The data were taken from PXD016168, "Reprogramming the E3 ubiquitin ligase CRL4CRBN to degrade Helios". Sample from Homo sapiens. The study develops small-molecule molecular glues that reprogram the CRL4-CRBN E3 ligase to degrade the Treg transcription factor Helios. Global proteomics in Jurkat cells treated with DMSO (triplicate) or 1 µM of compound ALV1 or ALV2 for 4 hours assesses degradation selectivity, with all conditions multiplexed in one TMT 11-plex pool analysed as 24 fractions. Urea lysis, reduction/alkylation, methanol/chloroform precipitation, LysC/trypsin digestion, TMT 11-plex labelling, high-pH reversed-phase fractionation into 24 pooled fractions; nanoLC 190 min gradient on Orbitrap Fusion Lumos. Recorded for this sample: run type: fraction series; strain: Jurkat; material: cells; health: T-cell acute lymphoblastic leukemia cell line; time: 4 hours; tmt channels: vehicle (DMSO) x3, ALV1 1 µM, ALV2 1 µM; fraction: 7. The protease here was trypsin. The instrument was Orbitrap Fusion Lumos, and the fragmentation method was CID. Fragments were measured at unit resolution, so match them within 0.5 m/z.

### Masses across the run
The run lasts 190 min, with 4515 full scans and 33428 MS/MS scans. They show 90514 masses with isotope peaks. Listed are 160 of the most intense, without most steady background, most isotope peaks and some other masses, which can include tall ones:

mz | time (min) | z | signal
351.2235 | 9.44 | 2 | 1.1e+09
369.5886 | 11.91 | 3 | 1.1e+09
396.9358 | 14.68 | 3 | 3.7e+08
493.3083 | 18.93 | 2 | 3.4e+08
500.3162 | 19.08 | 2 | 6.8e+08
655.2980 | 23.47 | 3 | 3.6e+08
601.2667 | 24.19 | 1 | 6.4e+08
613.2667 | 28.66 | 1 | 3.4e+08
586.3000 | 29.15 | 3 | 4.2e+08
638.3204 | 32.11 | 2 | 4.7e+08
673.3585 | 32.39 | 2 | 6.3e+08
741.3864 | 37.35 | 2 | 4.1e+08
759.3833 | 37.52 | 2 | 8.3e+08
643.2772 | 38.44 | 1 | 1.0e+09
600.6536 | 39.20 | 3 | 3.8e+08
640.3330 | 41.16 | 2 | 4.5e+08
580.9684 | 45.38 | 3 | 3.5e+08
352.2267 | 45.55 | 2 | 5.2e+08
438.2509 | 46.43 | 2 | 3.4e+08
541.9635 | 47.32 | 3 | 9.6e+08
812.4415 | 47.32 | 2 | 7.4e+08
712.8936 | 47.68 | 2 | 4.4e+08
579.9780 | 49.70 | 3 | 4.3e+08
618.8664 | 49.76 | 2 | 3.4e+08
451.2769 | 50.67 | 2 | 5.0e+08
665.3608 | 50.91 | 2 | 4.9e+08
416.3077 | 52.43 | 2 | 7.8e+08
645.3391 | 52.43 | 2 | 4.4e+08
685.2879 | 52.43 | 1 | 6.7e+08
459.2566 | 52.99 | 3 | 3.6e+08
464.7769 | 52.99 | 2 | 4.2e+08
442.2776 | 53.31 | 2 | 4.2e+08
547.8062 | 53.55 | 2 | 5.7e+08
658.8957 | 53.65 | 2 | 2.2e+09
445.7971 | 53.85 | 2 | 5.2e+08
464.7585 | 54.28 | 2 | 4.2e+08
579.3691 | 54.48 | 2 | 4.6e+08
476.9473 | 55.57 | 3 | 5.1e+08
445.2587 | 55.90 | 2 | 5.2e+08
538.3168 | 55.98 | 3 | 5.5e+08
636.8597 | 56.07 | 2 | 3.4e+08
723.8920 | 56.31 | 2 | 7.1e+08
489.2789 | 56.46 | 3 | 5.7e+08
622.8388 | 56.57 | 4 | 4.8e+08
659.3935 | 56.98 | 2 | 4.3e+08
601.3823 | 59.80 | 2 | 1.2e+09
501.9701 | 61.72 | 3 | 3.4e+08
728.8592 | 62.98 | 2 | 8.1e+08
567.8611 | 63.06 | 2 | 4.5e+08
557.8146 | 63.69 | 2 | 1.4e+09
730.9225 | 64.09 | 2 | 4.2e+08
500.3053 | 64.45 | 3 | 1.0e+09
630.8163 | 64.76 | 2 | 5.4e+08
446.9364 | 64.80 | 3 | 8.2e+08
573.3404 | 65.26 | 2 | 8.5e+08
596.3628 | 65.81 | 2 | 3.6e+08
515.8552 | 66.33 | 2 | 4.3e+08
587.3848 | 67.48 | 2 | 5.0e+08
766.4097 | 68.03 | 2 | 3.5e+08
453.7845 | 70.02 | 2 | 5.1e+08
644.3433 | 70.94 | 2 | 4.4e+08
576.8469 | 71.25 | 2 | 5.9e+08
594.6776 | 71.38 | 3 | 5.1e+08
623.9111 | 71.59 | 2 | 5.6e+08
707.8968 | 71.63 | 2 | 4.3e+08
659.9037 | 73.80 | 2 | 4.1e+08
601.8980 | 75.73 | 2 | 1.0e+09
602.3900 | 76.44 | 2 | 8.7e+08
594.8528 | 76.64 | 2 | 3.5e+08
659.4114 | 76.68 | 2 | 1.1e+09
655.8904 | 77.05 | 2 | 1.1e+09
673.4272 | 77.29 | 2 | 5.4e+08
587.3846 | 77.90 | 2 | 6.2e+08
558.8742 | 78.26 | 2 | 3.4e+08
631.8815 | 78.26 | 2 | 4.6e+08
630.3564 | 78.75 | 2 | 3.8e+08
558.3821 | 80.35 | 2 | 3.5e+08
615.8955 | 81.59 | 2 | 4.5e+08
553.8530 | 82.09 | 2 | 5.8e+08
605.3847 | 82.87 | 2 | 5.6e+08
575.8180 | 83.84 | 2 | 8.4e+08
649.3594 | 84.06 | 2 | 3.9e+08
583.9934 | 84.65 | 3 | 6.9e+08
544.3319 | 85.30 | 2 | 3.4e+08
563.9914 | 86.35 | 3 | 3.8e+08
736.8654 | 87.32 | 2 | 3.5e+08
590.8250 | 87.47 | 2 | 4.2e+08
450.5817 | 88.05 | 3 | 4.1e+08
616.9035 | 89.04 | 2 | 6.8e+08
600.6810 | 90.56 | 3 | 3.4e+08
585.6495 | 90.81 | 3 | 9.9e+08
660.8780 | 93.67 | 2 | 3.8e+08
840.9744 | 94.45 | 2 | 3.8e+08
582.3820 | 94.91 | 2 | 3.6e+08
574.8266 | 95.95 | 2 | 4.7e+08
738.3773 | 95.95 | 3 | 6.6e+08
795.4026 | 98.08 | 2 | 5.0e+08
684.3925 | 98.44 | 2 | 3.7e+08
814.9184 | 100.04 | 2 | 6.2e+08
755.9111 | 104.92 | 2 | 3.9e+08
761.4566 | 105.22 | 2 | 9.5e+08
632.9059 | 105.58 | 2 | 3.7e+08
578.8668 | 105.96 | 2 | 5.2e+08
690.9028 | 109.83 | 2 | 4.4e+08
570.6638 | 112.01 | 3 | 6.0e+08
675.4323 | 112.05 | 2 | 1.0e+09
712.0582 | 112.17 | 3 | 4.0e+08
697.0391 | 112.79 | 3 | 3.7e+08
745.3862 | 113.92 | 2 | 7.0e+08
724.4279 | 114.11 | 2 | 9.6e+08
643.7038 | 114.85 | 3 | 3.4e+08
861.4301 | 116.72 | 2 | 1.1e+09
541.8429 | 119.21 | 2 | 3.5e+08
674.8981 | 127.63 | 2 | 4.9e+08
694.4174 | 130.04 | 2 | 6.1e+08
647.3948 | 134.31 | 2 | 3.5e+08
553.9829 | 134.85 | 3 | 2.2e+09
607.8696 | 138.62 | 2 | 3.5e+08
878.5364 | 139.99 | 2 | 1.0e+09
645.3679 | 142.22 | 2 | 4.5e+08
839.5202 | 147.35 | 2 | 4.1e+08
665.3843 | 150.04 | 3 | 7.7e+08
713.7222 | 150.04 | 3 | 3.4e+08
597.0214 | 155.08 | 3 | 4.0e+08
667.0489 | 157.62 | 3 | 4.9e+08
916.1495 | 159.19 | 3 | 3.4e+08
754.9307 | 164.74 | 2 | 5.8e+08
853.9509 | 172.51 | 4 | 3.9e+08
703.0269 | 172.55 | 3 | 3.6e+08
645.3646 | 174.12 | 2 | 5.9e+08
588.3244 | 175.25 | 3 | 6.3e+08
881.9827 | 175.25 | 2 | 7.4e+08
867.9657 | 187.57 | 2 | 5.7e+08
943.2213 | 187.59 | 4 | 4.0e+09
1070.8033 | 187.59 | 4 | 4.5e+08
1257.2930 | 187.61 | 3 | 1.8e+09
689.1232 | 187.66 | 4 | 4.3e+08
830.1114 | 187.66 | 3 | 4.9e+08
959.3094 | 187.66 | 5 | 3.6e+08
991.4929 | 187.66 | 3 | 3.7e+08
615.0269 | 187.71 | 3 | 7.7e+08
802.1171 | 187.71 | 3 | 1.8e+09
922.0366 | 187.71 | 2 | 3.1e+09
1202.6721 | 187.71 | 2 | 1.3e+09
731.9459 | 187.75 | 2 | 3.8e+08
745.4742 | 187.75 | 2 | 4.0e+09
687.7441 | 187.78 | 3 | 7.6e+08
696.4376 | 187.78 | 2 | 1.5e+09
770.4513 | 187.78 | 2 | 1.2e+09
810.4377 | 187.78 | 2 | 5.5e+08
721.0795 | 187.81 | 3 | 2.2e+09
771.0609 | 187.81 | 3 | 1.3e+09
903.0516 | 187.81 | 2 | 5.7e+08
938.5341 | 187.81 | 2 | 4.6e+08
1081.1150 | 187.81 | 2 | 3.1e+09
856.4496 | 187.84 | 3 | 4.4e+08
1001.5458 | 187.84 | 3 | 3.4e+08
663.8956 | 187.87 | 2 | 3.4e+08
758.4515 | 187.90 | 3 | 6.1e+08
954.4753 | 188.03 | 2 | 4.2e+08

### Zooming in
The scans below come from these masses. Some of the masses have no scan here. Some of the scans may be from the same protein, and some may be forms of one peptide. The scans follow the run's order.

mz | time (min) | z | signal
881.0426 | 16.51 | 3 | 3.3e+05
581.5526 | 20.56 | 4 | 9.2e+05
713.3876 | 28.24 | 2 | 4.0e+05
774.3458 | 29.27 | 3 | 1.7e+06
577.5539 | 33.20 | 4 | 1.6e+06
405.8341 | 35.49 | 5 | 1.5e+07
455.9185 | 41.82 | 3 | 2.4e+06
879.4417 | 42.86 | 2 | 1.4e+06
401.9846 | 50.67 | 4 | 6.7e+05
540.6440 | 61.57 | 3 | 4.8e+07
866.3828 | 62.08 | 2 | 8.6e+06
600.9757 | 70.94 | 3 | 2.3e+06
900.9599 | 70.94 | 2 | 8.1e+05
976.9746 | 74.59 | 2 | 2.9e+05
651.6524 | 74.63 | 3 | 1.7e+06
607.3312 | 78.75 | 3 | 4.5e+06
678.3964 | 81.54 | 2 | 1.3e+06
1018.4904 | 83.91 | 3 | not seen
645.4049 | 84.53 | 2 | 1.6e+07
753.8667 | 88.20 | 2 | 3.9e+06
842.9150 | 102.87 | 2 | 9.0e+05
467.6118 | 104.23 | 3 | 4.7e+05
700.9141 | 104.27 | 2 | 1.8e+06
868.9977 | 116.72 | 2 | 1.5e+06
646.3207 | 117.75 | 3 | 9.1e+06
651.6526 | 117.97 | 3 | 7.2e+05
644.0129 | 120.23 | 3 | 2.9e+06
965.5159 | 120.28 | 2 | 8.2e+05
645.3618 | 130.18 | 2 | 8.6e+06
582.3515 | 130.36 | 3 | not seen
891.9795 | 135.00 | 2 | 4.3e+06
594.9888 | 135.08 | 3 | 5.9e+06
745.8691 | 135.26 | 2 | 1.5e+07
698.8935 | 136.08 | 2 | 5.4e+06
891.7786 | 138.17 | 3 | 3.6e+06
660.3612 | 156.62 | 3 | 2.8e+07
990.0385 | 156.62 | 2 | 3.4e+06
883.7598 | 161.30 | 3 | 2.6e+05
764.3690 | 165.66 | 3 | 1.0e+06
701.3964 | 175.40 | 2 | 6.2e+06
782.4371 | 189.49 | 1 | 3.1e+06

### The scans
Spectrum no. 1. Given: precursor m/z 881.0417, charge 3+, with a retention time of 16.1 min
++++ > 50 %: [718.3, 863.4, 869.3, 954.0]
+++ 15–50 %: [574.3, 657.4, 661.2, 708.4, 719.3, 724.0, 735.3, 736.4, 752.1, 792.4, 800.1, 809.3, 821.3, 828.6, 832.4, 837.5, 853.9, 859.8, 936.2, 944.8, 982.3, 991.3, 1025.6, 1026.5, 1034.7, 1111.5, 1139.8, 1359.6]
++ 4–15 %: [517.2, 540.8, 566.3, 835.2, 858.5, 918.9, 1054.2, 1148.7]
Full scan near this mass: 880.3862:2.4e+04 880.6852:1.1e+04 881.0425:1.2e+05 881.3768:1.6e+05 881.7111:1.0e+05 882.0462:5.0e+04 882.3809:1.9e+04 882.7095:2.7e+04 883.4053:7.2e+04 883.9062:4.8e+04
Peak annotations:
y7	517.2
y8	574.3
y9	661.2
y10	718.3
y18++	724.0
y24++	954.0
b7	735.3
b8	792.4
b12++	540.8
b15++	708.4
b16++	752.1
b18++	809.3
b19++	837.5
b22++	991.3
b23++	1034.7
b27++	1148.7
y25-H2O++	1026.5
y10 isotope	719.3
b7 isotope	736.4
Leading candidate: (+229.16)-GGGGGGYGSGGSS(+27.99)YGSGGGSYGSGGGGGGGR 20%; alternatively (+229.16)-GGGGGGYGSGGS(+27.99)SYGSGGGSYGSGGGGGGGR 10%; alternatively (+229.16)-GGGGGGYGS(+27.99)GGSSYGSGGGSYGSGGGGGGGR 5%
Protein: Keratin, type II cytoskeletal 1 (KRT1, P04264) (or a close relative), a common contaminant, if the peptide is right

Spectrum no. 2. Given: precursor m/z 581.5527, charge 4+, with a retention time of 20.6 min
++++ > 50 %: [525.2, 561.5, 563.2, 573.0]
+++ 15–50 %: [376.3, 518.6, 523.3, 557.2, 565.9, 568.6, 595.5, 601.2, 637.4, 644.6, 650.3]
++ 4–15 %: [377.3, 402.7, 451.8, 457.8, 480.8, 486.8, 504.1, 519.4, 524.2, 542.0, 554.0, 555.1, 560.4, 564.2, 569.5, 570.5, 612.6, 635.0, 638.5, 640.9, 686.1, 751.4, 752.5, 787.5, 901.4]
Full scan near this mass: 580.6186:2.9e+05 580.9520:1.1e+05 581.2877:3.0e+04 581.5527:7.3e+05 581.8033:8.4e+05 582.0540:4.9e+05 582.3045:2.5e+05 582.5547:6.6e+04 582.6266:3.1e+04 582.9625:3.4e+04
Peak annotations:
y1	376.3
y2	523.3
y4	637.4
y5	751.4
b10++	612.6
b11++	686.1
b13+++	525.2
b14+++	563.2
b16++	901.4
b16+++	601.2
y1 isotope	377.3
y5 isotope	752.5
Leading candidate: (+229.16)-RAPSSVAHTSM(+15.99)SDNGGFK(+229.16) 99%
Protein: U5 small nuclear ribonucleoprotein TSSC4 (TSSC4, Q9Y5U2)

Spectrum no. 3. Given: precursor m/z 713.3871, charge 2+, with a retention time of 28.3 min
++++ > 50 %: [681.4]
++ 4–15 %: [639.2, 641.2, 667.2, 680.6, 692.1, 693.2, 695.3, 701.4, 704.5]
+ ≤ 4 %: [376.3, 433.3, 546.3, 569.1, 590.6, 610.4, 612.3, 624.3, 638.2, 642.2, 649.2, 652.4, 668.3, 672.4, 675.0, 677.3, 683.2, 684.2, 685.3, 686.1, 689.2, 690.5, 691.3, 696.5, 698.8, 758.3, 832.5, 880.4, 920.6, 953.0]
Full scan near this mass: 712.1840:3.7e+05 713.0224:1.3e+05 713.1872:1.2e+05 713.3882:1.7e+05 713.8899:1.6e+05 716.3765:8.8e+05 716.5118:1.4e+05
Peak annotations:
y2	433.3
prec-H2O++	704.5
Leading candidate: (+229.16)-M(+15.99)ESTGELGK(+229.16) 90%
Protein: Adenylate cyclase type 7 (ADCY7, P51828)

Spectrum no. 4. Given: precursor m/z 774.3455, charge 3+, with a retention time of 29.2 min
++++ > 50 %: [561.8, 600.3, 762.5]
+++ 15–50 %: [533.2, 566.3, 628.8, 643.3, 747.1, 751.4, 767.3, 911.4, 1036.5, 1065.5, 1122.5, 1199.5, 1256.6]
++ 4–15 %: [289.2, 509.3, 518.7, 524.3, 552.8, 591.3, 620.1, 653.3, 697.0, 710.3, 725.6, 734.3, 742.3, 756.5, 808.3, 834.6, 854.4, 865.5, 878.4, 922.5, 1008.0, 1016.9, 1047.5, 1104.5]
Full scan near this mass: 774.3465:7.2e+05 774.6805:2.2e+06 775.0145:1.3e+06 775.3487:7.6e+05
Peak annotations:
y3	289.2
y5	509.3
y6	566.3
y7	653.3
y8	710.3
y9	767.3
y10	854.4
y11	911.4
y13	1065.5
y13++	533.2
y14	1122.5
y14++	561.8
y15++	643.3
b5	751.4
b6	808.3
b7	865.5
b8	922.5
b9	1036.5
b9++	518.7
b10	1199.5
b10++	600.3
b11	1256.6
b11++	628.8
b14++	734.3
b18++	878.4
b21++	1016.9
y13-H2O	1047.5
y13-H2O++	524.3
y14-H2O	1104.5
y14-H2O++	552.8
b13-H2O++	697.0
b14-H2O++	725.6
b21-H2O++	1008.0
Leading candidate: (+229.16)-M(+15.99)GGPYGGGNYGPGGSGGSGGYGGR 98%
Protein: Heterogeneous nuclear ribonucleoproteins A2/B1 (HNRNPA2B1, P22626)

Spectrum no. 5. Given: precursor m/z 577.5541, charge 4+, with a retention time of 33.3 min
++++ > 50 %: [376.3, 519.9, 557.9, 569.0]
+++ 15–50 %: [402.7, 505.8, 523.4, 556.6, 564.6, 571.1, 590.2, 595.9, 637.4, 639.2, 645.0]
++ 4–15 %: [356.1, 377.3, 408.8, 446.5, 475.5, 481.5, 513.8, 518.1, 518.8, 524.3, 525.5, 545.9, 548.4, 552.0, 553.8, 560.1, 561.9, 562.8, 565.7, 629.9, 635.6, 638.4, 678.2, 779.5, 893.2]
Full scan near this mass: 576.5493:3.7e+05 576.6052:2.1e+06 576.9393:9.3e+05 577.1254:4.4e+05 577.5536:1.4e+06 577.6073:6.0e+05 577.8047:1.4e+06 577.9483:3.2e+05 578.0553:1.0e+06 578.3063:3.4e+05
Relative to scan 2, the neutral mass is about 15.99 Da lighter. The peaks in common include that scan's y1, y2 and y4. Shifted by that mass, divided by the ion's charge: scan 2's b11++ to 678.2, b13+++ to 519.9, b14+++ to 557.9, b16++ to 893.2, b16+++ to 595.9.
Peak annotations:
y1	376.3
y2	523.4
y4	637.4
y14+++	556.6
b9++	569.0
b11++	678.2
b13+++	519.9
b14+++	557.9
b16++	893.2
b16+++	595.9
y1 isotope	377.3
y2 isotope	524.3
y4 isotope	638.4
Leading candidate: (+229.16)-RAPSSVAHTSMSDNGGFK(+229.16) 99%
Protein: U5 small nuclear ribonucleoprotein TSSC4 (TSSC4, Q9Y5U2)

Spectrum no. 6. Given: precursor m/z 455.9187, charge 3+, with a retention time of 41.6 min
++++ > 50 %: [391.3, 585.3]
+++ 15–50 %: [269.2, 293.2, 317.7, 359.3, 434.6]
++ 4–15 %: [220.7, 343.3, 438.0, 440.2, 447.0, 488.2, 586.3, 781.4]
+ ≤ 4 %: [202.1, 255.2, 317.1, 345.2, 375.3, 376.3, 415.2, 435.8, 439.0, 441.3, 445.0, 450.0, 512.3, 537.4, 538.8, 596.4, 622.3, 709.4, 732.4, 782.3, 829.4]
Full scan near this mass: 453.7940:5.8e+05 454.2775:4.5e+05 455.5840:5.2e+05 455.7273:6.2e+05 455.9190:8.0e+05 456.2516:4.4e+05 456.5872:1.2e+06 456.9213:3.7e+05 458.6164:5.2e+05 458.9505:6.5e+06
Peak annotations:
y4	488.2
y5	585.3
y5++	293.2
y6	732.4
y7	829.4
y9++	512.3
b1	343.3
b3	537.4
b3++	269.2
b4++	317.7
b5	781.4
y3 or b5++	391.3
prec-H2O+++	450.0
y5 isotope	586.3
b5 isotope	782.3
Leading candidate: (+229.16)-LPPPM(+15.99)PPSER 99%
Protein: Calcium homeostasis endoplasmic reticulum protein (CHERP, Q8IWX8)

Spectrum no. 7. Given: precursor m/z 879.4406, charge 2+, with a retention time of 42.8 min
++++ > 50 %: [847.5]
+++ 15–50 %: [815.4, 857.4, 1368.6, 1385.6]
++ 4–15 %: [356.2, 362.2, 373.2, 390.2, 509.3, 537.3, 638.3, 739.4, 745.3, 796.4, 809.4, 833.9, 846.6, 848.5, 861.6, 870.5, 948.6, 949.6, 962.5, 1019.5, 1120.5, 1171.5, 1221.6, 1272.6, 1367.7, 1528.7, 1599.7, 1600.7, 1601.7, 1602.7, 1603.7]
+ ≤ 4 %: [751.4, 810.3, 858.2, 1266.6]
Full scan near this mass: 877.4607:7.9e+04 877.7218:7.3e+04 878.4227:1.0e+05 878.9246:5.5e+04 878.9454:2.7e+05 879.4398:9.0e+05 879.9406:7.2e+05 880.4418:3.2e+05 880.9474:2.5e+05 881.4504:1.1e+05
Peak annotations:
y3	373.2
y9	962.5
y10	1019.5
y11	1120.5
y12	1221.6
y13	1368.6
b1	390.2
b2	537.3
b3	638.3
b4	739.4
b5	796.4
b9	1171.5
b10	1272.6
b11	1385.6
y3-NH3	356.2
y8-H2O	857.4
b11-H2O	1367.7
a1	362.2
a2	509.3
prec-H2O++	870.5
Leading candidate: (+229.16)-C(+57.02)FTTGSSSNTIPTR 99%
Protein: RecQ-mediated genome instability protein 1 (RMI1, Q9H9A7)

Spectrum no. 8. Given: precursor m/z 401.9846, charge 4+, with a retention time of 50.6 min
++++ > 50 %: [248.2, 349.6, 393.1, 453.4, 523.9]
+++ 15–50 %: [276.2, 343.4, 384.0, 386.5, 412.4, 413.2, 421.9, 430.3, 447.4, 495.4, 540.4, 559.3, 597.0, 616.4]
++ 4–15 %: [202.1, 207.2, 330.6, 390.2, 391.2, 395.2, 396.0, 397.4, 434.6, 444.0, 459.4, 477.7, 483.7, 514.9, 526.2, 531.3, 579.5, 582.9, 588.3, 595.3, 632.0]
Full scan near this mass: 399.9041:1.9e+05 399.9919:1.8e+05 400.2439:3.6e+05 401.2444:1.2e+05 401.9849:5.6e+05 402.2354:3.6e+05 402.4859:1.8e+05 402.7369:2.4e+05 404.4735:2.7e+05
Peak annotations: nothing assigned
Leading candidate: not identified

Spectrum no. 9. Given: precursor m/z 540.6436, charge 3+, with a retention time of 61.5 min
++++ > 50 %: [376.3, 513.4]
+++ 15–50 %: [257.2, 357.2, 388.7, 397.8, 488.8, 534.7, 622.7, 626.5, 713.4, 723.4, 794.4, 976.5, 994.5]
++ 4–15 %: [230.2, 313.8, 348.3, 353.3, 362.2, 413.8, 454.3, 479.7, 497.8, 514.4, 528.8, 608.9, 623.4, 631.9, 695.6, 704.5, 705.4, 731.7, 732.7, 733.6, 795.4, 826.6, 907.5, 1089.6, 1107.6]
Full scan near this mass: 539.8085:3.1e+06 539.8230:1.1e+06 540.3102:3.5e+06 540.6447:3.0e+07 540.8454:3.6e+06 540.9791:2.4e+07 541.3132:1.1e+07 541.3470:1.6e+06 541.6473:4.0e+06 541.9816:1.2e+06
Peak annotations:
y1	376.3
y2	513.4
y2++	257.2
y3	626.5
y3++	313.8
y4	713.4
y4++	357.2
y5	826.6
y5++	413.8
b4	723.4
b4++	362.2
b5	794.4
b5++	397.8
b6	907.5
b6++	454.3
b7	994.5
b7++	497.8
b8	1107.6
b9++	622.7
y4-H2O	695.6
b4-H2O	705.4
b5-H2O++	388.7
b7-H2O	976.5
b7-H2O++	488.8
b8-H2O	1089.6
prec-H2O+++	534.7
y2 isotope	514.4
b5 isotope	795.4
Leading candidate: (+229.16)-DYNTALSLHK(+229.16) 99%
Protein: RNA-binding protein 12B (RBM12B, Q8IXT5)

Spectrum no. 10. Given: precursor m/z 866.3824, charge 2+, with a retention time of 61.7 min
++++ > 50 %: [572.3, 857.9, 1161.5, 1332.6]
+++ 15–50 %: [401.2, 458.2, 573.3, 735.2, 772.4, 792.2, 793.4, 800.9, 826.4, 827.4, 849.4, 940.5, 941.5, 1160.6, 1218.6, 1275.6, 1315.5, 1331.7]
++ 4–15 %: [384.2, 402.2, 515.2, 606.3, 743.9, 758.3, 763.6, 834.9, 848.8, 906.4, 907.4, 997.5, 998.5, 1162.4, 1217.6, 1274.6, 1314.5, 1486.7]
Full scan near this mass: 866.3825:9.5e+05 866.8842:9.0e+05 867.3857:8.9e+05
Peak annotations:
y5	401.2
y6	458.2
y7	515.2
y8	572.3
y9	735.2
y10	792.2
y11	906.4
b4	606.3
b6	826.4
b7	940.5
b8	997.5
b9	1160.6
b10	1217.6
b11	1274.6
b12	1331.7
y5-NH3	384.2
b12-NH3	1314.5
y5 isotope	402.2
y8 isotope	573.3
y10 isotope	793.4
Leading candidate: (+229.16)-GFGDGYNGYGGGPGGGN 99%
Protein: Heterogeneous nuclear ribonucleoproteins A2/B1 (HNRNPA2B1, P22626)

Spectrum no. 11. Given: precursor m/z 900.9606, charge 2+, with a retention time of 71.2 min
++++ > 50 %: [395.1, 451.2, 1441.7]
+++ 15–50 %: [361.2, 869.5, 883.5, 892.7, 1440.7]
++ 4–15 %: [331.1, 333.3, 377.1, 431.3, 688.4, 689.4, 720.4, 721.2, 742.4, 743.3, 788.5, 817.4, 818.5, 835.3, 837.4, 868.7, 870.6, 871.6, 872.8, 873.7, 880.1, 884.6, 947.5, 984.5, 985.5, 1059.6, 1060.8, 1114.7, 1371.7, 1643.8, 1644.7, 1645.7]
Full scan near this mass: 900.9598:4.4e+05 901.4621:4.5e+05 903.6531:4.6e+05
Peak annotations:
y3	431.3
y5	688.4
y6	817.4
y8	1059.6
y12	1440.7
y12++	721.2
b1	361.2
b5	742.4
b7	984.5
b6-H2O	837.4
a1	333.3
b5 isotope	743.3
Leading candidate: (+229.16)-MPNGILEEQEQQR 90%
Protein: Receptor-type tyrosine-protein phosphatase epsilon (PTPRE, P23469)

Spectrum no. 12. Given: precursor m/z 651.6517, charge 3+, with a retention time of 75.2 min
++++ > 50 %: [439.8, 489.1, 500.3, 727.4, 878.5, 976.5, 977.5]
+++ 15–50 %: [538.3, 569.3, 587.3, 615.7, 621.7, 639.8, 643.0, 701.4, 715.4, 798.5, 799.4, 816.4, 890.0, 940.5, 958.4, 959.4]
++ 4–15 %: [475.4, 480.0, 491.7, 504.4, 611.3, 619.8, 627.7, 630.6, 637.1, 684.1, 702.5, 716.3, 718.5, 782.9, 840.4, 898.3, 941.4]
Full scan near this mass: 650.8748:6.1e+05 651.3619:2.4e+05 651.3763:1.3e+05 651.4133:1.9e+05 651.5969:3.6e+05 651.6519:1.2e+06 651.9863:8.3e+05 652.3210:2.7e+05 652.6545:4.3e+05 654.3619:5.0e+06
Peak annotations:
y4	500.3
y6	701.4
y7	816.4
y8	976.5
y8++	489.1
y9++	538.3
y10++	619.8
b4	715.4
b5	878.5
b5++	439.8
b10++	727.4
b12++	840.4
b13++	890.0
b10-H2O++	718.5
y5 or b3	587.3
y11++ or b9++	684.1
b4 isotope	716.3
Leading candidate: (+229.16)-PM(+15.99)LQYVC(+57.02)DNSPEVR 99%
Protein: Importin-5 (IPO5, O00410)

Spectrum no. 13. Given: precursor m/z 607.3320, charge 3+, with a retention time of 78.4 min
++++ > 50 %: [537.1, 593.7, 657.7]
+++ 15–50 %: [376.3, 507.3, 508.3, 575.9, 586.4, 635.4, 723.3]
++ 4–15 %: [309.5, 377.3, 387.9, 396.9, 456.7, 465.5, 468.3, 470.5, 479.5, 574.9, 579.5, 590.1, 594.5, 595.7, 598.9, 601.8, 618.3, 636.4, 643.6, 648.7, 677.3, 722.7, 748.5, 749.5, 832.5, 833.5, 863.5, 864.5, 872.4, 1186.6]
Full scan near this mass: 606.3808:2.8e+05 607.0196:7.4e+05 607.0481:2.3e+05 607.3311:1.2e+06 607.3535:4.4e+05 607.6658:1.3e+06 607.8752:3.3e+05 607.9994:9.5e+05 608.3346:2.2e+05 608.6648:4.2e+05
Peak annotations:
y1	376.3
y2	507.3
y3	635.4
y4	748.5
y5	863.5
b2	468.3
b7++	479.5
b8++	537.1
b9++	593.7
b10++	657.7
b11++	723.3
y3-NH3	618.3
b6-H2O++	396.9
b7-H2O++	470.5
y9++ or b10-H2O++	648.7
y1 isotope	377.3
y2 isotope	508.3
y3 isotope	636.4
Leading candidate: (+229.16)-THGPSTFDLQMK(+229.16) 99%
Protein: Zinc finger CCCH domain-containing protein 7B (ZC3H7B, Q9UGR2)

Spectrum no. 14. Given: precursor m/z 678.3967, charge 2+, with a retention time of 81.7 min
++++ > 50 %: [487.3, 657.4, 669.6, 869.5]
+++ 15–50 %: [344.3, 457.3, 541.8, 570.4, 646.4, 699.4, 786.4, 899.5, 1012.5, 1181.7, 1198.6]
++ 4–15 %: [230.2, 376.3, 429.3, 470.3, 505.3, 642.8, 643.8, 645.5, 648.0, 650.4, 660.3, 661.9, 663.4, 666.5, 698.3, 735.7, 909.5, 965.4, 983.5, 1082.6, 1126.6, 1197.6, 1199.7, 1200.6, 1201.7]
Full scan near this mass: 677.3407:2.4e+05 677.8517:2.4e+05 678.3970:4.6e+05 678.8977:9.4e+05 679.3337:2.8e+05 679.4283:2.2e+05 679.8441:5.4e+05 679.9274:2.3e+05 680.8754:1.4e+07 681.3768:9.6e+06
Peak annotations:
y4	487.3
y6	699.4
y7	786.4
y8	899.5
y9	1012.5
b1	344.3
b2	457.3
b3	570.4
b4	657.4
b6	869.5
b7	983.5
b8	1082.6
b9	1181.7
y4-NH3	470.3
b7-H2O	965.4
a2	429.3
prec-H2O++	669.6
Leading candidate: (+229.16)-NLLSPDNVVR 99%
Protein: Importin-5 (IPO5, O00410)

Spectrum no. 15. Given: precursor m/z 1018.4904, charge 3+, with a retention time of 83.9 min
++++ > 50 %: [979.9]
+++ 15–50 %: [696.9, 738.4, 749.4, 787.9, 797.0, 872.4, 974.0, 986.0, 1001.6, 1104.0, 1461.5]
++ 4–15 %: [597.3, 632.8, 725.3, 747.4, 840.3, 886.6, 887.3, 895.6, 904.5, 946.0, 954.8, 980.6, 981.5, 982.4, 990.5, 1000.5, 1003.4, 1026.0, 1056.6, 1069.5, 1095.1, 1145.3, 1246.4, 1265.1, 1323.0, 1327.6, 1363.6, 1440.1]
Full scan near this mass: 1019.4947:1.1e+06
Peak annotations:
y6	749.4
y8	1003.4
y10	1145.3
y11	1246.4
y13	1461.5
b6	872.4
b8	1056.6
b9++	597.3
b10++	632.8
b11++	696.9
b12++	747.4
b13++	797.0
b14++	840.3
b15++	904.5
b16++	954.8
b18++	1026.0
b19++	1069.5
b23++	1323.0
b25++	1440.1
y13-H3PO4	1363.6
y16-H2O++	886.6
b13-H2O++	787.9
b16-H2O++	946.0
b17-H2O++	981.5
b20-H3PO4++	1104.0
y16++ or b15-H2O++	895.6
b17++ or y18-H2O++	990.5
prec-H3PO4+++	986.0
Leading candidate: (+229.16)-NQTALDALHAQTVSQTAASS(+79.97)PQDAYR 90%
Protein: Histone-lysine N-methyltransferase, H3 lysine-79 specific (DOT1L, Q8TEK3)

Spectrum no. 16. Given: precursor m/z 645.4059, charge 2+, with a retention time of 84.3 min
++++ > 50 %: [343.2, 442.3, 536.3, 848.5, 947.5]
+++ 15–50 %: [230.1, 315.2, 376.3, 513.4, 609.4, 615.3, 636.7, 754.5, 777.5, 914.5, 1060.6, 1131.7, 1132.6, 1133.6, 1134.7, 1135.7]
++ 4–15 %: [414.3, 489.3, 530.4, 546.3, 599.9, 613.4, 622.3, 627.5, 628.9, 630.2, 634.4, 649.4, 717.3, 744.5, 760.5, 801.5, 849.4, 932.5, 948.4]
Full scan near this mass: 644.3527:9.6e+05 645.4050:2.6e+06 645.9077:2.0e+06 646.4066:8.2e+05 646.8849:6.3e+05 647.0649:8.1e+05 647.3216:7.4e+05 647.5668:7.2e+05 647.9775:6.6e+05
Peak annotations:
y1	376.3
y2	536.3
y3	649.4
y4	777.5
y5	848.5
y6	947.5
b1	343.2
b2	442.3
b3	513.4
b5	754.5
b6	914.5
y4-NH3	760.5
a1	315.2
a2	414.3
a4	613.4
prec-H2O++	636.7
y5 isotope	849.4
y6 isotope	948.4
Leading candidate: (+229.16)-LVAQIC(+57.02)K(+229.16) 35%; alternatively (+229.16)-IVAQLC(+57.02)K(+229.16) 30%; alternatively (+229.16)-LVAQLC(+57.02)K(+229.16) 30%
Protein: Trafficking protein particle complex subunit 3-like protein (TRAPPC3L, Q5T215) (or a close relative)

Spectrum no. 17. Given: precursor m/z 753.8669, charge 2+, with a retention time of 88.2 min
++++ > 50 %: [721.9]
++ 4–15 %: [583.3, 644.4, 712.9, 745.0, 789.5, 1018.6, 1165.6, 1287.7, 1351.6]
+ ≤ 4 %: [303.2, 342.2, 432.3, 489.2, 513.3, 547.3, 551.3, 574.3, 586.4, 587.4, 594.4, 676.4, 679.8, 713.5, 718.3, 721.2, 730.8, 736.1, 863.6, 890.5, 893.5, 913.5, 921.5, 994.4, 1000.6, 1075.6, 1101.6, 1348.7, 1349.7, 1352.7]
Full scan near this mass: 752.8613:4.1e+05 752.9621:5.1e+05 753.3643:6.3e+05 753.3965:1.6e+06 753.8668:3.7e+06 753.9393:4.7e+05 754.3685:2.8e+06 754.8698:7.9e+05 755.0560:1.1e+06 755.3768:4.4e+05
Peak annotations:
y2	342.2
y3	489.2
y5	718.3
b3	513.3
b4	676.4
b5	789.5
b6	890.5
b7	1018.6
b8	1165.6
b9	1351.6
b7-H2O	1000.6
prec-H2O++	745.0
b9 isotope	1352.7
Leading candidate: (+229.16)-GPEYLTQM(+15.99)WH 99%
Protein: Importin-5 (IPO5, O00410)

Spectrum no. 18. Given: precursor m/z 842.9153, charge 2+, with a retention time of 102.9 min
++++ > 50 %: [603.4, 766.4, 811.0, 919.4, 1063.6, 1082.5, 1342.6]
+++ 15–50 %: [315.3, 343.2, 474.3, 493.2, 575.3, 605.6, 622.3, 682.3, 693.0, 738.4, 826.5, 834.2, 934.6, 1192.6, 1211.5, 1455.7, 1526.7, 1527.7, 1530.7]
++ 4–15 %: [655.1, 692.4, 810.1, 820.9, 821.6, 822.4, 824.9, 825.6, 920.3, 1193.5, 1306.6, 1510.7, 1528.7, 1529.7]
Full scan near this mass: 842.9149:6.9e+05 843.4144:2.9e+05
Peak annotations:
y4	493.2
y5	622.3
y7	822.4
y8	919.4
y9	1082.5
y10	1211.5
y11	1342.6
b1	343.2
b2	474.3
b3	603.4
b4	766.4
b6	934.6
b7	1063.6
b8	1192.6
b9	1306.6
b11	1510.7
a1	315.3
a3	575.3
a4	738.4
prec-H2O++	834.2
y8 isotope	920.3
Leading candidate: (+229.16)-LMEYPAEENGFR 99%
Protein: Autophagy protein 5 (ATG5, Q9H1Y0)

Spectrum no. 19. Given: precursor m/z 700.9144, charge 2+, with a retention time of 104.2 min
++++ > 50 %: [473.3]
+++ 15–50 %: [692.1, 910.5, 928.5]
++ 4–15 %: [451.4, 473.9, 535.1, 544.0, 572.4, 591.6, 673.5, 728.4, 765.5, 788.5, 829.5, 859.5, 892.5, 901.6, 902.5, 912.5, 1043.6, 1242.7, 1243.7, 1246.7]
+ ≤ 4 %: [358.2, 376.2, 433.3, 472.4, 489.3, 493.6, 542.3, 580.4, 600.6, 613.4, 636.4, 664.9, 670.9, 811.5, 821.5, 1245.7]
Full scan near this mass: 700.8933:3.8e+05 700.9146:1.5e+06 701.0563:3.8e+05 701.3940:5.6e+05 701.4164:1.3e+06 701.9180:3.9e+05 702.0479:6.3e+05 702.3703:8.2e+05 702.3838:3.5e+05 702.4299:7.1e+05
Peak annotations:
y1	376.2
y2	473.3
y3	572.4
y4	673.5
y5	788.5
y6	859.5
b5	542.3
b6	613.4
b7	728.4
b8	829.5
b9	928.5
y1-H2O	358.2
b8-H2O	811.5
b9-H2O	910.5
prec-H2O++	692.1
Leading candidate: SLVEIADTVPK(+229.16) 99%
Protein: Importin-5 (IPO5, O00410) (or a close relative)

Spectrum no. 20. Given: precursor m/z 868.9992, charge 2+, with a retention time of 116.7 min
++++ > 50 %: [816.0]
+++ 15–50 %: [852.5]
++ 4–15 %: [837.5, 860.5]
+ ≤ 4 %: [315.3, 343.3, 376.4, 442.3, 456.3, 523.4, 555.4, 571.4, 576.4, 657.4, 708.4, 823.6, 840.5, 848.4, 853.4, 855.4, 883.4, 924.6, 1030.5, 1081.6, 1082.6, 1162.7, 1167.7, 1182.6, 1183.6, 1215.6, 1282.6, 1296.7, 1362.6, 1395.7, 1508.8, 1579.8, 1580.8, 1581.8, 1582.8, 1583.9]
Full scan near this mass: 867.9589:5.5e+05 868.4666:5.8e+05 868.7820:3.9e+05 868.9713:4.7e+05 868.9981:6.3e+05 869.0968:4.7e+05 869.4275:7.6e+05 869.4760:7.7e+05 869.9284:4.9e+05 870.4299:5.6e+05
Peak annotations:
y1	376.4
y3	576.4
b1	343.3
b2	456.3
b3	555.4
a1	315.3
Leading candidate: (+229.16)-LIVTSATMDAEK(+229.16) 90%
Protein: Pre-mRNA-splicing factor ATP-dependent RNA helicase PRP16 (DHX38, Q92620)

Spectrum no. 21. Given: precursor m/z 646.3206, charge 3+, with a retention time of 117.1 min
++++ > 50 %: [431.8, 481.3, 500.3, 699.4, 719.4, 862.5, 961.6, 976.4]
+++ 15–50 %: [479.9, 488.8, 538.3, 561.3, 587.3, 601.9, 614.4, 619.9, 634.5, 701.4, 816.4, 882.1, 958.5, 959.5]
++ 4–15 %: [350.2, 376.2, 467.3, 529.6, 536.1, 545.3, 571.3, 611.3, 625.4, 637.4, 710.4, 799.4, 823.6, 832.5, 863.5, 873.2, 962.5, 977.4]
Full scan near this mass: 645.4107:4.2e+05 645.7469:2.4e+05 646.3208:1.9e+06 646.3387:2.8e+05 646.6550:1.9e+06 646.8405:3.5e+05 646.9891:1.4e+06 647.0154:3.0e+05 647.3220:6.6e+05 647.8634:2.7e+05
Against scan 12, this peptide measures about 15.99 Da lighter. Recurring here: scan 12's y4, y6, y7, y8, y8++, y9++ and y10++. Moved by the same mass, divided by the ion's charge: that scan's b4 to 699.4, b5 to 862.5, b5++ to 431.8, b10++ to 719.4, b12++ to 832.5.
Peak annotations:
y4	500.3
y5	587.3
y6	701.4
y7	816.4
y8	976.4
y8++	488.8
y9++	538.3
y10++	619.9
b3	571.3
b4	699.4
b5	862.5
b5++	431.8
b6	961.6
b6++	481.3
b7++	561.3
b10++	719.4
b12++	832.5
b13++	882.1
y7-NH3	799.4
y8-H2O	958.5
b10-H2O++	710.4
b12-H2O++	823.6
b13-H2O++	873.2
b5 isotope	863.5
b6 isotope	962.5
y8 isotope	977.4
Leading candidate: (+229.16)-PMLQYVC(+57.02)DNSPEVR 99%
Protein: Importin-5 (IPO5, O00410)

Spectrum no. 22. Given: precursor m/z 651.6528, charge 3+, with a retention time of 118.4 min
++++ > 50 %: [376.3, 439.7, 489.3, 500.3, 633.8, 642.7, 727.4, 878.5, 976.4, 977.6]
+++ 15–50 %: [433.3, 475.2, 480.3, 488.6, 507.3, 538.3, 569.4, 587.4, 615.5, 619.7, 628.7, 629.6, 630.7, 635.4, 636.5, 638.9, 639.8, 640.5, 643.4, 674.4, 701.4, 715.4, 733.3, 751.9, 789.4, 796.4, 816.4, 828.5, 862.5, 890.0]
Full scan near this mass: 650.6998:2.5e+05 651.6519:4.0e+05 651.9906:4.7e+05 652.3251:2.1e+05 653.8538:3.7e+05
Same precursor as scan 12, but 43 min later. Shared peaks include that scan's b13++, y4, y6, y7, y8, y8++, y9++ and y10++.
Peak annotations:
y4	500.3
y6	701.4
y7	816.4
y8	976.4
y8++	488.6
y9++	538.3
y10++	619.7
b4	715.4
b5	878.5
b6	977.6
b10++	727.4
b13++	890.0
b3-H2O or b7++	569.4
b3 or y5	587.4
Leading candidate: (+229.16)-PM(+15.99)LQYVC(+57.02)DNSPEVR 99%
Protein: Importin-5 (IPO5, O00410)

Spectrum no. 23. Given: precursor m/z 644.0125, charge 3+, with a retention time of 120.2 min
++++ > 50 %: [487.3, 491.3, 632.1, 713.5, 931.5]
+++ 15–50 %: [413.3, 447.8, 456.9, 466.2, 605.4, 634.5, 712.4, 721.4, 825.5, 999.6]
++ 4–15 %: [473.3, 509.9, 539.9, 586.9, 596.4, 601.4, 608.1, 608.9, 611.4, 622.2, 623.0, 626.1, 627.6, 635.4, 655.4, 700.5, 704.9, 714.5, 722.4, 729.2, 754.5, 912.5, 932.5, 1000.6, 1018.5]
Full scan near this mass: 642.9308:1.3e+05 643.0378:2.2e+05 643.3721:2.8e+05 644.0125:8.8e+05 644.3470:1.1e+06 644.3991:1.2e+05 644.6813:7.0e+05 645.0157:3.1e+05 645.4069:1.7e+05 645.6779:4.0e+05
Peak annotations:
y4	487.3
y5	634.5
y6	721.4
y8	931.5
y8++	466.2
y9	1018.5
y9++	509.9
b5	655.4
b6	712.4
b7	825.5
b7++	413.3
b8	912.5
b8++	456.9
b9	999.6
b11++	605.4
y14-H2O++	700.5
b8-H2O++	447.8
b9-H2O++	491.3
b10-H2O++	539.9
b11-H2O++	596.4
b13-H2O++	713.5
y5 isotope	635.4
y8 isotope	932.5
Leading candidate: (+229.16)-GPEAAGLSSPLSFPSQR 99%
Protein: Histone-lysine N-methyltransferase, H3 lysine-79 specific (DOT1L, Q8TEK3)

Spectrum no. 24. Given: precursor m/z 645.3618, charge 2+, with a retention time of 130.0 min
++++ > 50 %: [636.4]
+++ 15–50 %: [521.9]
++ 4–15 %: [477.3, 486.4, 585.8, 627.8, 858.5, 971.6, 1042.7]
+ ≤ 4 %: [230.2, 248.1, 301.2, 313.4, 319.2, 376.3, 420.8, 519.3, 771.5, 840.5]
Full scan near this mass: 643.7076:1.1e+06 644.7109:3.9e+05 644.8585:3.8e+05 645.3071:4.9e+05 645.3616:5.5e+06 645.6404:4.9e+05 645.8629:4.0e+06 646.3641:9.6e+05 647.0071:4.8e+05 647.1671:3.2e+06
Peak annotations:
y2	248.1
y3	319.2
y5	519.3
b5	771.5
b6	858.5
b7	971.6
b8	1042.7
y2-H2O	230.2
y3-H2O	301.2
b6-H2O	840.5
prec-H2O++	636.4
Leading candidate: (+229.16)-GLEELSLAQT 90%
Protein: H(+)/Cl(-) exchange transporter 7 (CLCN7, P51798)

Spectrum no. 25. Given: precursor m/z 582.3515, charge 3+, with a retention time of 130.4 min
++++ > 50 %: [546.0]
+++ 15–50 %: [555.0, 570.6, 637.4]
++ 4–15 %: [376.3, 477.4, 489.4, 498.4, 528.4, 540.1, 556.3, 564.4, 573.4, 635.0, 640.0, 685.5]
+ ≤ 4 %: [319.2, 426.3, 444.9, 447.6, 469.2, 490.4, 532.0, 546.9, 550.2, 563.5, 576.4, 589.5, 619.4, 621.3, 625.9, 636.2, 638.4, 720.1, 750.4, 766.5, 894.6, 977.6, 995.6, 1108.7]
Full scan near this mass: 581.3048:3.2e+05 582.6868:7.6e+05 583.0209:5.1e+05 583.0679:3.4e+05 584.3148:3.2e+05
Peak annotations:
y1	376.3
y2	477.4
y3	637.4
y3++	319.2
y4	750.4
y5++	426.3
b3	556.3
b5	766.5
b6	894.6
b7	995.6
b7++	498.4
b8	1108.7
b8++	555.0
b9++	635.0
b10++	685.5
y3-H2O	619.4
b7-H2O++	489.4
b8-H2O++	546.0
b9-H2O++	625.9
a3	528.4
prec-H2O+++	576.4
y3 isotope	638.4
Leading candidate: (+229.16)-VQVPLQTLC(+57.02)TK(+229.16) 99%
Protein: Small ribosomal subunit protein mS40 (MRPS18B, Q9Y676)

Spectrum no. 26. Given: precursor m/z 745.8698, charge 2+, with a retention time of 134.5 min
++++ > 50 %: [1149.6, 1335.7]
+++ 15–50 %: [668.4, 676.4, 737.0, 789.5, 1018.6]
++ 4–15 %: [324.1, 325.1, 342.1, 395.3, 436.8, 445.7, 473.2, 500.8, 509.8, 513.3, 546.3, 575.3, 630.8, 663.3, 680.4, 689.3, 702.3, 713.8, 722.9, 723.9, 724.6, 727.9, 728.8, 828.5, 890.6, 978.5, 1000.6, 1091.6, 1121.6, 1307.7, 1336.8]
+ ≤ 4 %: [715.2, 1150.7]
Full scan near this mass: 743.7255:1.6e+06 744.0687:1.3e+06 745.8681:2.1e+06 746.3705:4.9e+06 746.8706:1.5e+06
Relative to scan 17, the neutral mass is about 15.99 Da lighter. Recurring here: scan 17's b3, b4, b5, b6, b7 and y2. Moved by the same mass: scan 17's b8 to 1149.6, b9 to 1335.7, y3 to 473.2, y5 to 702.3.
Peak annotations:
y2	342.1
y3	473.2
y5	702.3
y7	978.5
b3	513.3
b4	676.4
b5	789.5
b6	890.6
b7	1018.6
b8	1149.6
b9	1335.7
y2-H2O	324.1
b7-H2O	1000.6
a8	1121.6
a9	1307.7
prec-H2O++	737.0
b8 isotope	1150.7
b9 isotope	1336.8
Leading candidate: (+229.16)-GPEYLTQMWH 99%
Protein: Importin-5 (IPO5, O00410)

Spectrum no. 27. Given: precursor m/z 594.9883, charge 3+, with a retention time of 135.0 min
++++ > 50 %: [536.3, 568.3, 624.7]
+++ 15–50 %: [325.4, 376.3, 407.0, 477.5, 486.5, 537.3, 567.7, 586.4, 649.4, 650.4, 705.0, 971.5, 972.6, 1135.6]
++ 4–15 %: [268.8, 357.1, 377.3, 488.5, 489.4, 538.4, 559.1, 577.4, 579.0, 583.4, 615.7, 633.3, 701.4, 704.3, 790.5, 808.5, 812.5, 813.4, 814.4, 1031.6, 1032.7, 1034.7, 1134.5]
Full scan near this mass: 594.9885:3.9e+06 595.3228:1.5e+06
Peak annotations:
y1	376.3
y2	536.3
y2++	268.8
y3	649.4
y3++	325.4
y4	812.5
y4++	407.0
y5++	488.5
b6	808.5
b7	971.5
b7++	486.5
b8	1134.5
b8++	567.7
b9++	624.7
b10++	704.3
b6-H2O	790.5
b7-H2O++	477.5
y1 isotope	377.3
Leading candidate: (+229.16)-TSFVGSYYLC(+57.02)K(+229.16) 99%
Protein: Zinc finger CCCH domain-containing protein 7B (ZC3H7B, Q9UGR2)

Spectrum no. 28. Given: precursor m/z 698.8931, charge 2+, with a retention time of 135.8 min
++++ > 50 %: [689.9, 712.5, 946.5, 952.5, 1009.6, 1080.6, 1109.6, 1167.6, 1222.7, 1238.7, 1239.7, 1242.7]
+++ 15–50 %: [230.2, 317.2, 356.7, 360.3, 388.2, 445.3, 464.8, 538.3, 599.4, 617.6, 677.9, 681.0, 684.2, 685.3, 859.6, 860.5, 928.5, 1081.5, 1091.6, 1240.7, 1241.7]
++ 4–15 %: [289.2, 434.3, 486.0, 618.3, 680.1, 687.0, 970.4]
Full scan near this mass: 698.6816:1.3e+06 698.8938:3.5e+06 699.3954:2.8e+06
Peak annotations:
y4	538.3
y8	952.5
y9	1009.6
y10	1080.6
b1	317.2
b2	388.2
b3	445.3
b5	599.4
b6	712.5
b7	859.6
b8	946.5
b9	1109.6
b10	1222.7
y3-NH3	434.3
b8-H2O	928.5
b9-H2O	1091.6
a1	289.2
a2	360.3
prec-H2O++	689.9
b7 isotope	860.5
y10 isotope	1081.5
Leading candidate: (+229.16)-SAGPGLFSYIR 99%
Protein: Amino acid transporter heavy chain SLC3A2 (SLC3A2, P08195)

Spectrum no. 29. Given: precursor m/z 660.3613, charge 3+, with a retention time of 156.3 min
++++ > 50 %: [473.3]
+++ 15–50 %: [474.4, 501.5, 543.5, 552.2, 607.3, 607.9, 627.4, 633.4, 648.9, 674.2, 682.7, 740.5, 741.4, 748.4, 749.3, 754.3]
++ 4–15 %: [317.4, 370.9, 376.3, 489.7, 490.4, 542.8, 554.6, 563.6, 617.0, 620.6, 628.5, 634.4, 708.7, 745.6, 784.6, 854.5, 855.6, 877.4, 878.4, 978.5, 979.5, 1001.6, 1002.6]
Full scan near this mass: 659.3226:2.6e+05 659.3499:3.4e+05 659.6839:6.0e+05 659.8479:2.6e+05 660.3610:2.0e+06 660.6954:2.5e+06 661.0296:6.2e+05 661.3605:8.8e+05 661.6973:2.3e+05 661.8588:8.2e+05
Peak annotations:
y1	376.3
y2	473.3
y3	633.4
y3++	317.4
y4	748.4
y5	877.4
y6	978.5
y6++	489.7
y7++	563.6
y8++	620.6
b5	627.4
b6	740.5
b7	854.5
b8	1001.6
b8++	501.5
b9++	552.2
b11++	674.2
b12++	754.3
b9-H2O++	542.8
b10-H2O++	607.3
y2 isotope	474.4
b5 isotope	628.5
y3 isotope	634.4
Leading candidate: (+229.16)-AAAALINFTEDC(+57.02)PK(+229.16) 99%
Protein: Importin-5 (IPO5, O00410)

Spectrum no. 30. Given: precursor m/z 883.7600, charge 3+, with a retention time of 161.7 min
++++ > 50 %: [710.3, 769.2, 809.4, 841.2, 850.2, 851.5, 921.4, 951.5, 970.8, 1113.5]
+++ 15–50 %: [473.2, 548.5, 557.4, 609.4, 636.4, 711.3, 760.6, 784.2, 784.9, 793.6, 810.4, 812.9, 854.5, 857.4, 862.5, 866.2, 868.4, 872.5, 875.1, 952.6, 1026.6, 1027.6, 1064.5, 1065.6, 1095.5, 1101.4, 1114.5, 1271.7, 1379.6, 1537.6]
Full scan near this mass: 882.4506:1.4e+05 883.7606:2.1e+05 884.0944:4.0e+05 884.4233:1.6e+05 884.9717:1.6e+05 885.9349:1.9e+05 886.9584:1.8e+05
Peak annotations:
y5	609.4
y6	710.3
y7	809.4
y9	951.5
y10	1064.5
y14++	769.2
b7	1026.6
b8++	557.4
b12++	793.6
b13++	850.2
b15++	921.4
b16++	970.8
b8-H2O	1095.5
b8 or y20++	1113.5
y6 isotope	711.3
y7 isotope	810.4
y9 isotope	952.6
Leading candidate: (+229.16)-HGESIC(+57.02)LSPC(+57.02)NTLAAVTDDFGR 90%
Protein: Rab3 GTPase-activating protein non-catalytic subunit (RAB3GAP2, Q9H2M9)

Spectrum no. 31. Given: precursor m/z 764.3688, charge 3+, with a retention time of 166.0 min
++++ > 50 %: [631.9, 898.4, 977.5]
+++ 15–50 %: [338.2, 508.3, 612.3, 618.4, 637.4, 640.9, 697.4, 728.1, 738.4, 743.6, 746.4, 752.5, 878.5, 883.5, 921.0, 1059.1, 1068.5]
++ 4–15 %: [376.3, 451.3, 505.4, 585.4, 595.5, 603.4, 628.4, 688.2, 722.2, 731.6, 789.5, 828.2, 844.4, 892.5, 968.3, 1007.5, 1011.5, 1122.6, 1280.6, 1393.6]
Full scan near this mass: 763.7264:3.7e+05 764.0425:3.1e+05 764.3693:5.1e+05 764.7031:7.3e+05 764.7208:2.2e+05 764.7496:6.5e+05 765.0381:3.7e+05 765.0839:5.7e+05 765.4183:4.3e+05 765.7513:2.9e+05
Peak annotations:
y2	338.2
y3	451.3
y4	508.3
y5	637.4
y6	738.4
y7	898.4
y8	1011.5
y9	1068.5
y10++	585.4
b3	618.4
b5	878.5
b6	1007.5
b7	1122.6
b8++	612.3
b9	1280.6
b9++	640.9
b10	1393.6
b10++	697.4
b13++	892.5
b14++	921.0
b15++	977.5
b16++	1059.1
b8-H2O++	603.4
b9-H2O++	631.9
b13-H2O++	883.5
Leading candidate: (+229.16)-C(+57.02)VEFIEDTGLC(+57.02)TEGLYR 99%
Protein: Rho GTPase-activating protein 5 (ARHGAP5, Q13017)

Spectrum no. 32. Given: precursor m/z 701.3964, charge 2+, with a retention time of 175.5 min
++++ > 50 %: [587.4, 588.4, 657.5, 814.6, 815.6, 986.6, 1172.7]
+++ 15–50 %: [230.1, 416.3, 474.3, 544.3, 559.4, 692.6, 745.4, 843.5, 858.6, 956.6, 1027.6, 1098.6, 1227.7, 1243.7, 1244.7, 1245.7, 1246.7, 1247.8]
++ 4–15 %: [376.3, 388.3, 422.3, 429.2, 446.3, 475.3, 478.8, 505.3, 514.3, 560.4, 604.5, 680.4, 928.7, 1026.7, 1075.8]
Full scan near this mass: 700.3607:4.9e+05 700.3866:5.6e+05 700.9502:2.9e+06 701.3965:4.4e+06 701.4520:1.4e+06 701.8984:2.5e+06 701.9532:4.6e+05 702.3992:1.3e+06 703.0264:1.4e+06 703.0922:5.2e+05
Peak annotations:
y4	446.3
y5	559.4
y6	745.4
y7	858.6
y8	986.6
b1	416.3
b2	544.3
b3	657.5
b4	843.5
b5	956.6
b6	1027.6
b7	1098.6
b8	1227.7
y4-NH3	429.2
a1	388.3
a5	928.7
prec-H2O++	692.6
y5 isotope	560.4
Leading candidate: (+229.16)-WQIWLAAER 99%
Protein: Nuclear exosome regulator NRDE2 (NRDE2, Q9H7Z3)

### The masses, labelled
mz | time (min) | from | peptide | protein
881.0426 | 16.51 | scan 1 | (+229.16)-GGGGGGYGSGGSS(+27.99)YGSGGGSYGSGGGGGGGR (only a guess) | KRT1 (or a close relative), a contaminant, if the peptide is right
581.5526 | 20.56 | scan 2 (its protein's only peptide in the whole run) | (+229.16)-RAPSSVAHTSM(+15.99)SDNGGFK(+229.16) | TSSC4 (rests on one peptide)
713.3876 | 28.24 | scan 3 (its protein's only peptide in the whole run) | (+229.16)-M(+15.99)ESTGELGK(+229.16) | ADCY7 (rests on one peptide)
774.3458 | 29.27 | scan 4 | (+229.16)-M(+15.99)GGPYGGGNYGPGGSGGSGGYGGR | HNRNPA2B1
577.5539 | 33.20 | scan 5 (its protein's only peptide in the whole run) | (+229.16)-RAPSSVAHTSMSDNGGFK(+229.16) | TSSC4 (rests on one peptide)
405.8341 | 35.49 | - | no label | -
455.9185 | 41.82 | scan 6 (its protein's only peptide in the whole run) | (+229.16)-LPPPM(+15.99)PPSER | CHERP (rests on one peptide)
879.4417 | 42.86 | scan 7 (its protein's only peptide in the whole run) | (+229.16)-C(+57.02)FTTGSSSNTIPTR | RMI1 (rests on one peptide)
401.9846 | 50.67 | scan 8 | no label | -
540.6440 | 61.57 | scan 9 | (+229.16)-DYNTALSLHK(+229.16) | RBM12B
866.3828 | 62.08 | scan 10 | (+229.16)-GFGDGYNGYGGGPGGGN | HNRNPA2B1
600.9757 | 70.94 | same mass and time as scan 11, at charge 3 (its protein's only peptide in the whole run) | (+229.16)-MPNGILEEQEQQR | PTPRE (rests on one peptide)
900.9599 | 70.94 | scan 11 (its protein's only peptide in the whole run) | (+229.16)-MPNGILEEQEQQR | PTPRE (rests on one peptide)
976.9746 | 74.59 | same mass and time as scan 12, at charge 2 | (+229.16)-PM(+15.99)LQYVC(+57.02)DNSPEVR | IPO5
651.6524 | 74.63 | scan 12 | (+229.16)-PM(+15.99)LQYVC(+57.02)DNSPEVR | IPO5
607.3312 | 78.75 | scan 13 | (+229.16)-THGPSTFDLQMK(+229.16) | ZC3H7B
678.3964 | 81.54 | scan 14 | (+229.16)-NLLSPDNVVR | IPO5
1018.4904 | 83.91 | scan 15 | (+229.16)-NQTALDALHAQTVSQTAASS(+79.97)PQDAYR | DOT1L
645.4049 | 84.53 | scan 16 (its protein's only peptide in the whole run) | (+229.16)-LVAQIC(+57.02)K(+229.16) (I or L uncertain) | TRAPPC3L (or a close relative) (rests on one peptide)
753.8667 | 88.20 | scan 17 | (+229.16)-GPEYLTQM(+15.99)WH | IPO5
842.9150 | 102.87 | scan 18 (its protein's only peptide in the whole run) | (+229.16)-LMEYPAEENGFR | ATG5 (rests on one peptide)
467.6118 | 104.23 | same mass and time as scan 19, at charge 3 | SLVEIADTVPK(+229.16) | IPO5 (or a close relative)
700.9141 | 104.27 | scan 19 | SLVEIADTVPK(+229.16) | IPO5 (or a close relative)
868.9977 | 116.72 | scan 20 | (+229.16)-LIVTSATMDAEK(+229.16) | DHX38
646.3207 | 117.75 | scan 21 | (+229.16)-PMLQYVC(+57.02)DNSPEVR | IPO5
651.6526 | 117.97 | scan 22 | (+229.16)-PM(+15.99)LQYVC(+57.02)DNSPEVR | IPO5
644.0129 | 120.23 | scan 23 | (+229.16)-GPEAAGLSSPLSFPSQR | DOT1L
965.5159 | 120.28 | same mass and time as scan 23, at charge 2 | (+229.16)-GPEAAGLSSPLSFPSQR | DOT1L
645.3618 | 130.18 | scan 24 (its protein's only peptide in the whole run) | (+229.16)-GLEELSLAQT | CLCN7 (rests on one peptide)
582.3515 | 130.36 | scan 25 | (+229.16)-VQVPLQTLC(+57.02)TK(+229.16) | MRPS18B
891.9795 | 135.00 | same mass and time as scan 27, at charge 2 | (+229.16)-TSFVGSYYLC(+57.02)K(+229.16) | ZC3H7B
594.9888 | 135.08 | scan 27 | (+229.16)-TSFVGSYYLC(+57.02)K(+229.16) | ZC3H7B
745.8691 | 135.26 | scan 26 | (+229.16)-GPEYLTQMWH | IPO5
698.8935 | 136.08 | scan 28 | (+229.16)-SAGPGLFSYIR | SLC3A2
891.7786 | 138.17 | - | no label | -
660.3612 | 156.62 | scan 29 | (+229.16)-AAAALINFTEDC(+57.02)PK(+229.16) | IPO5
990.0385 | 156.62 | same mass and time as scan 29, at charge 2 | (+229.16)-AAAALINFTEDC(+57.02)PK(+229.16) | IPO5
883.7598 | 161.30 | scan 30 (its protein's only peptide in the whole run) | (+229.16)-HGESIC(+57.02)LSPC(+57.02)NTLAAVTDDFGR | RAB3GAP2 (rests on one peptide)
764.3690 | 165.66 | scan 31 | (+229.16)-C(+57.02)VEFIEDTGLC(+57.02)TEGLYR | ARHGAP5
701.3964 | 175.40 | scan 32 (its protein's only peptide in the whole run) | (+229.16)-WQIWLAAER | NRDE2 (rests on one peptide)
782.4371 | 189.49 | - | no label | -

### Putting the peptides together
- Scans 4 and 10: 2 peptides of Heterogeneous nuclear ribonucleoproteins A2/B1 (HNRNPA2B1, P22626). These scans cover residues 239-255 and 327-350 of its 353 residues.
- Scans 12, 14, 17, 19, 21, 22, 26 and 29: 5 peptides of Importin-5 (IPO5, O00410). These scans cover residues 17-26, 239-249, 462-475, 738-747 and 909-922 of its 1097 residues. 1 of the peptides could also come from a close relative.
- Scans 13 and 27: 2 peptides of Zinc finger CCCH domain-containing protein 7B (ZC3H7B, Q9UGR2). These scans cover residues 476-486 and 683-694 of its 977 residues.
- Scans 15 and 23: 2 peptides of Histone-lysine N-methyltransferase, H3 lysine-79 specific (DOT1L, Q8TEK3). These scans cover residues 429-454 and 1341-1357 of its 1537 residues.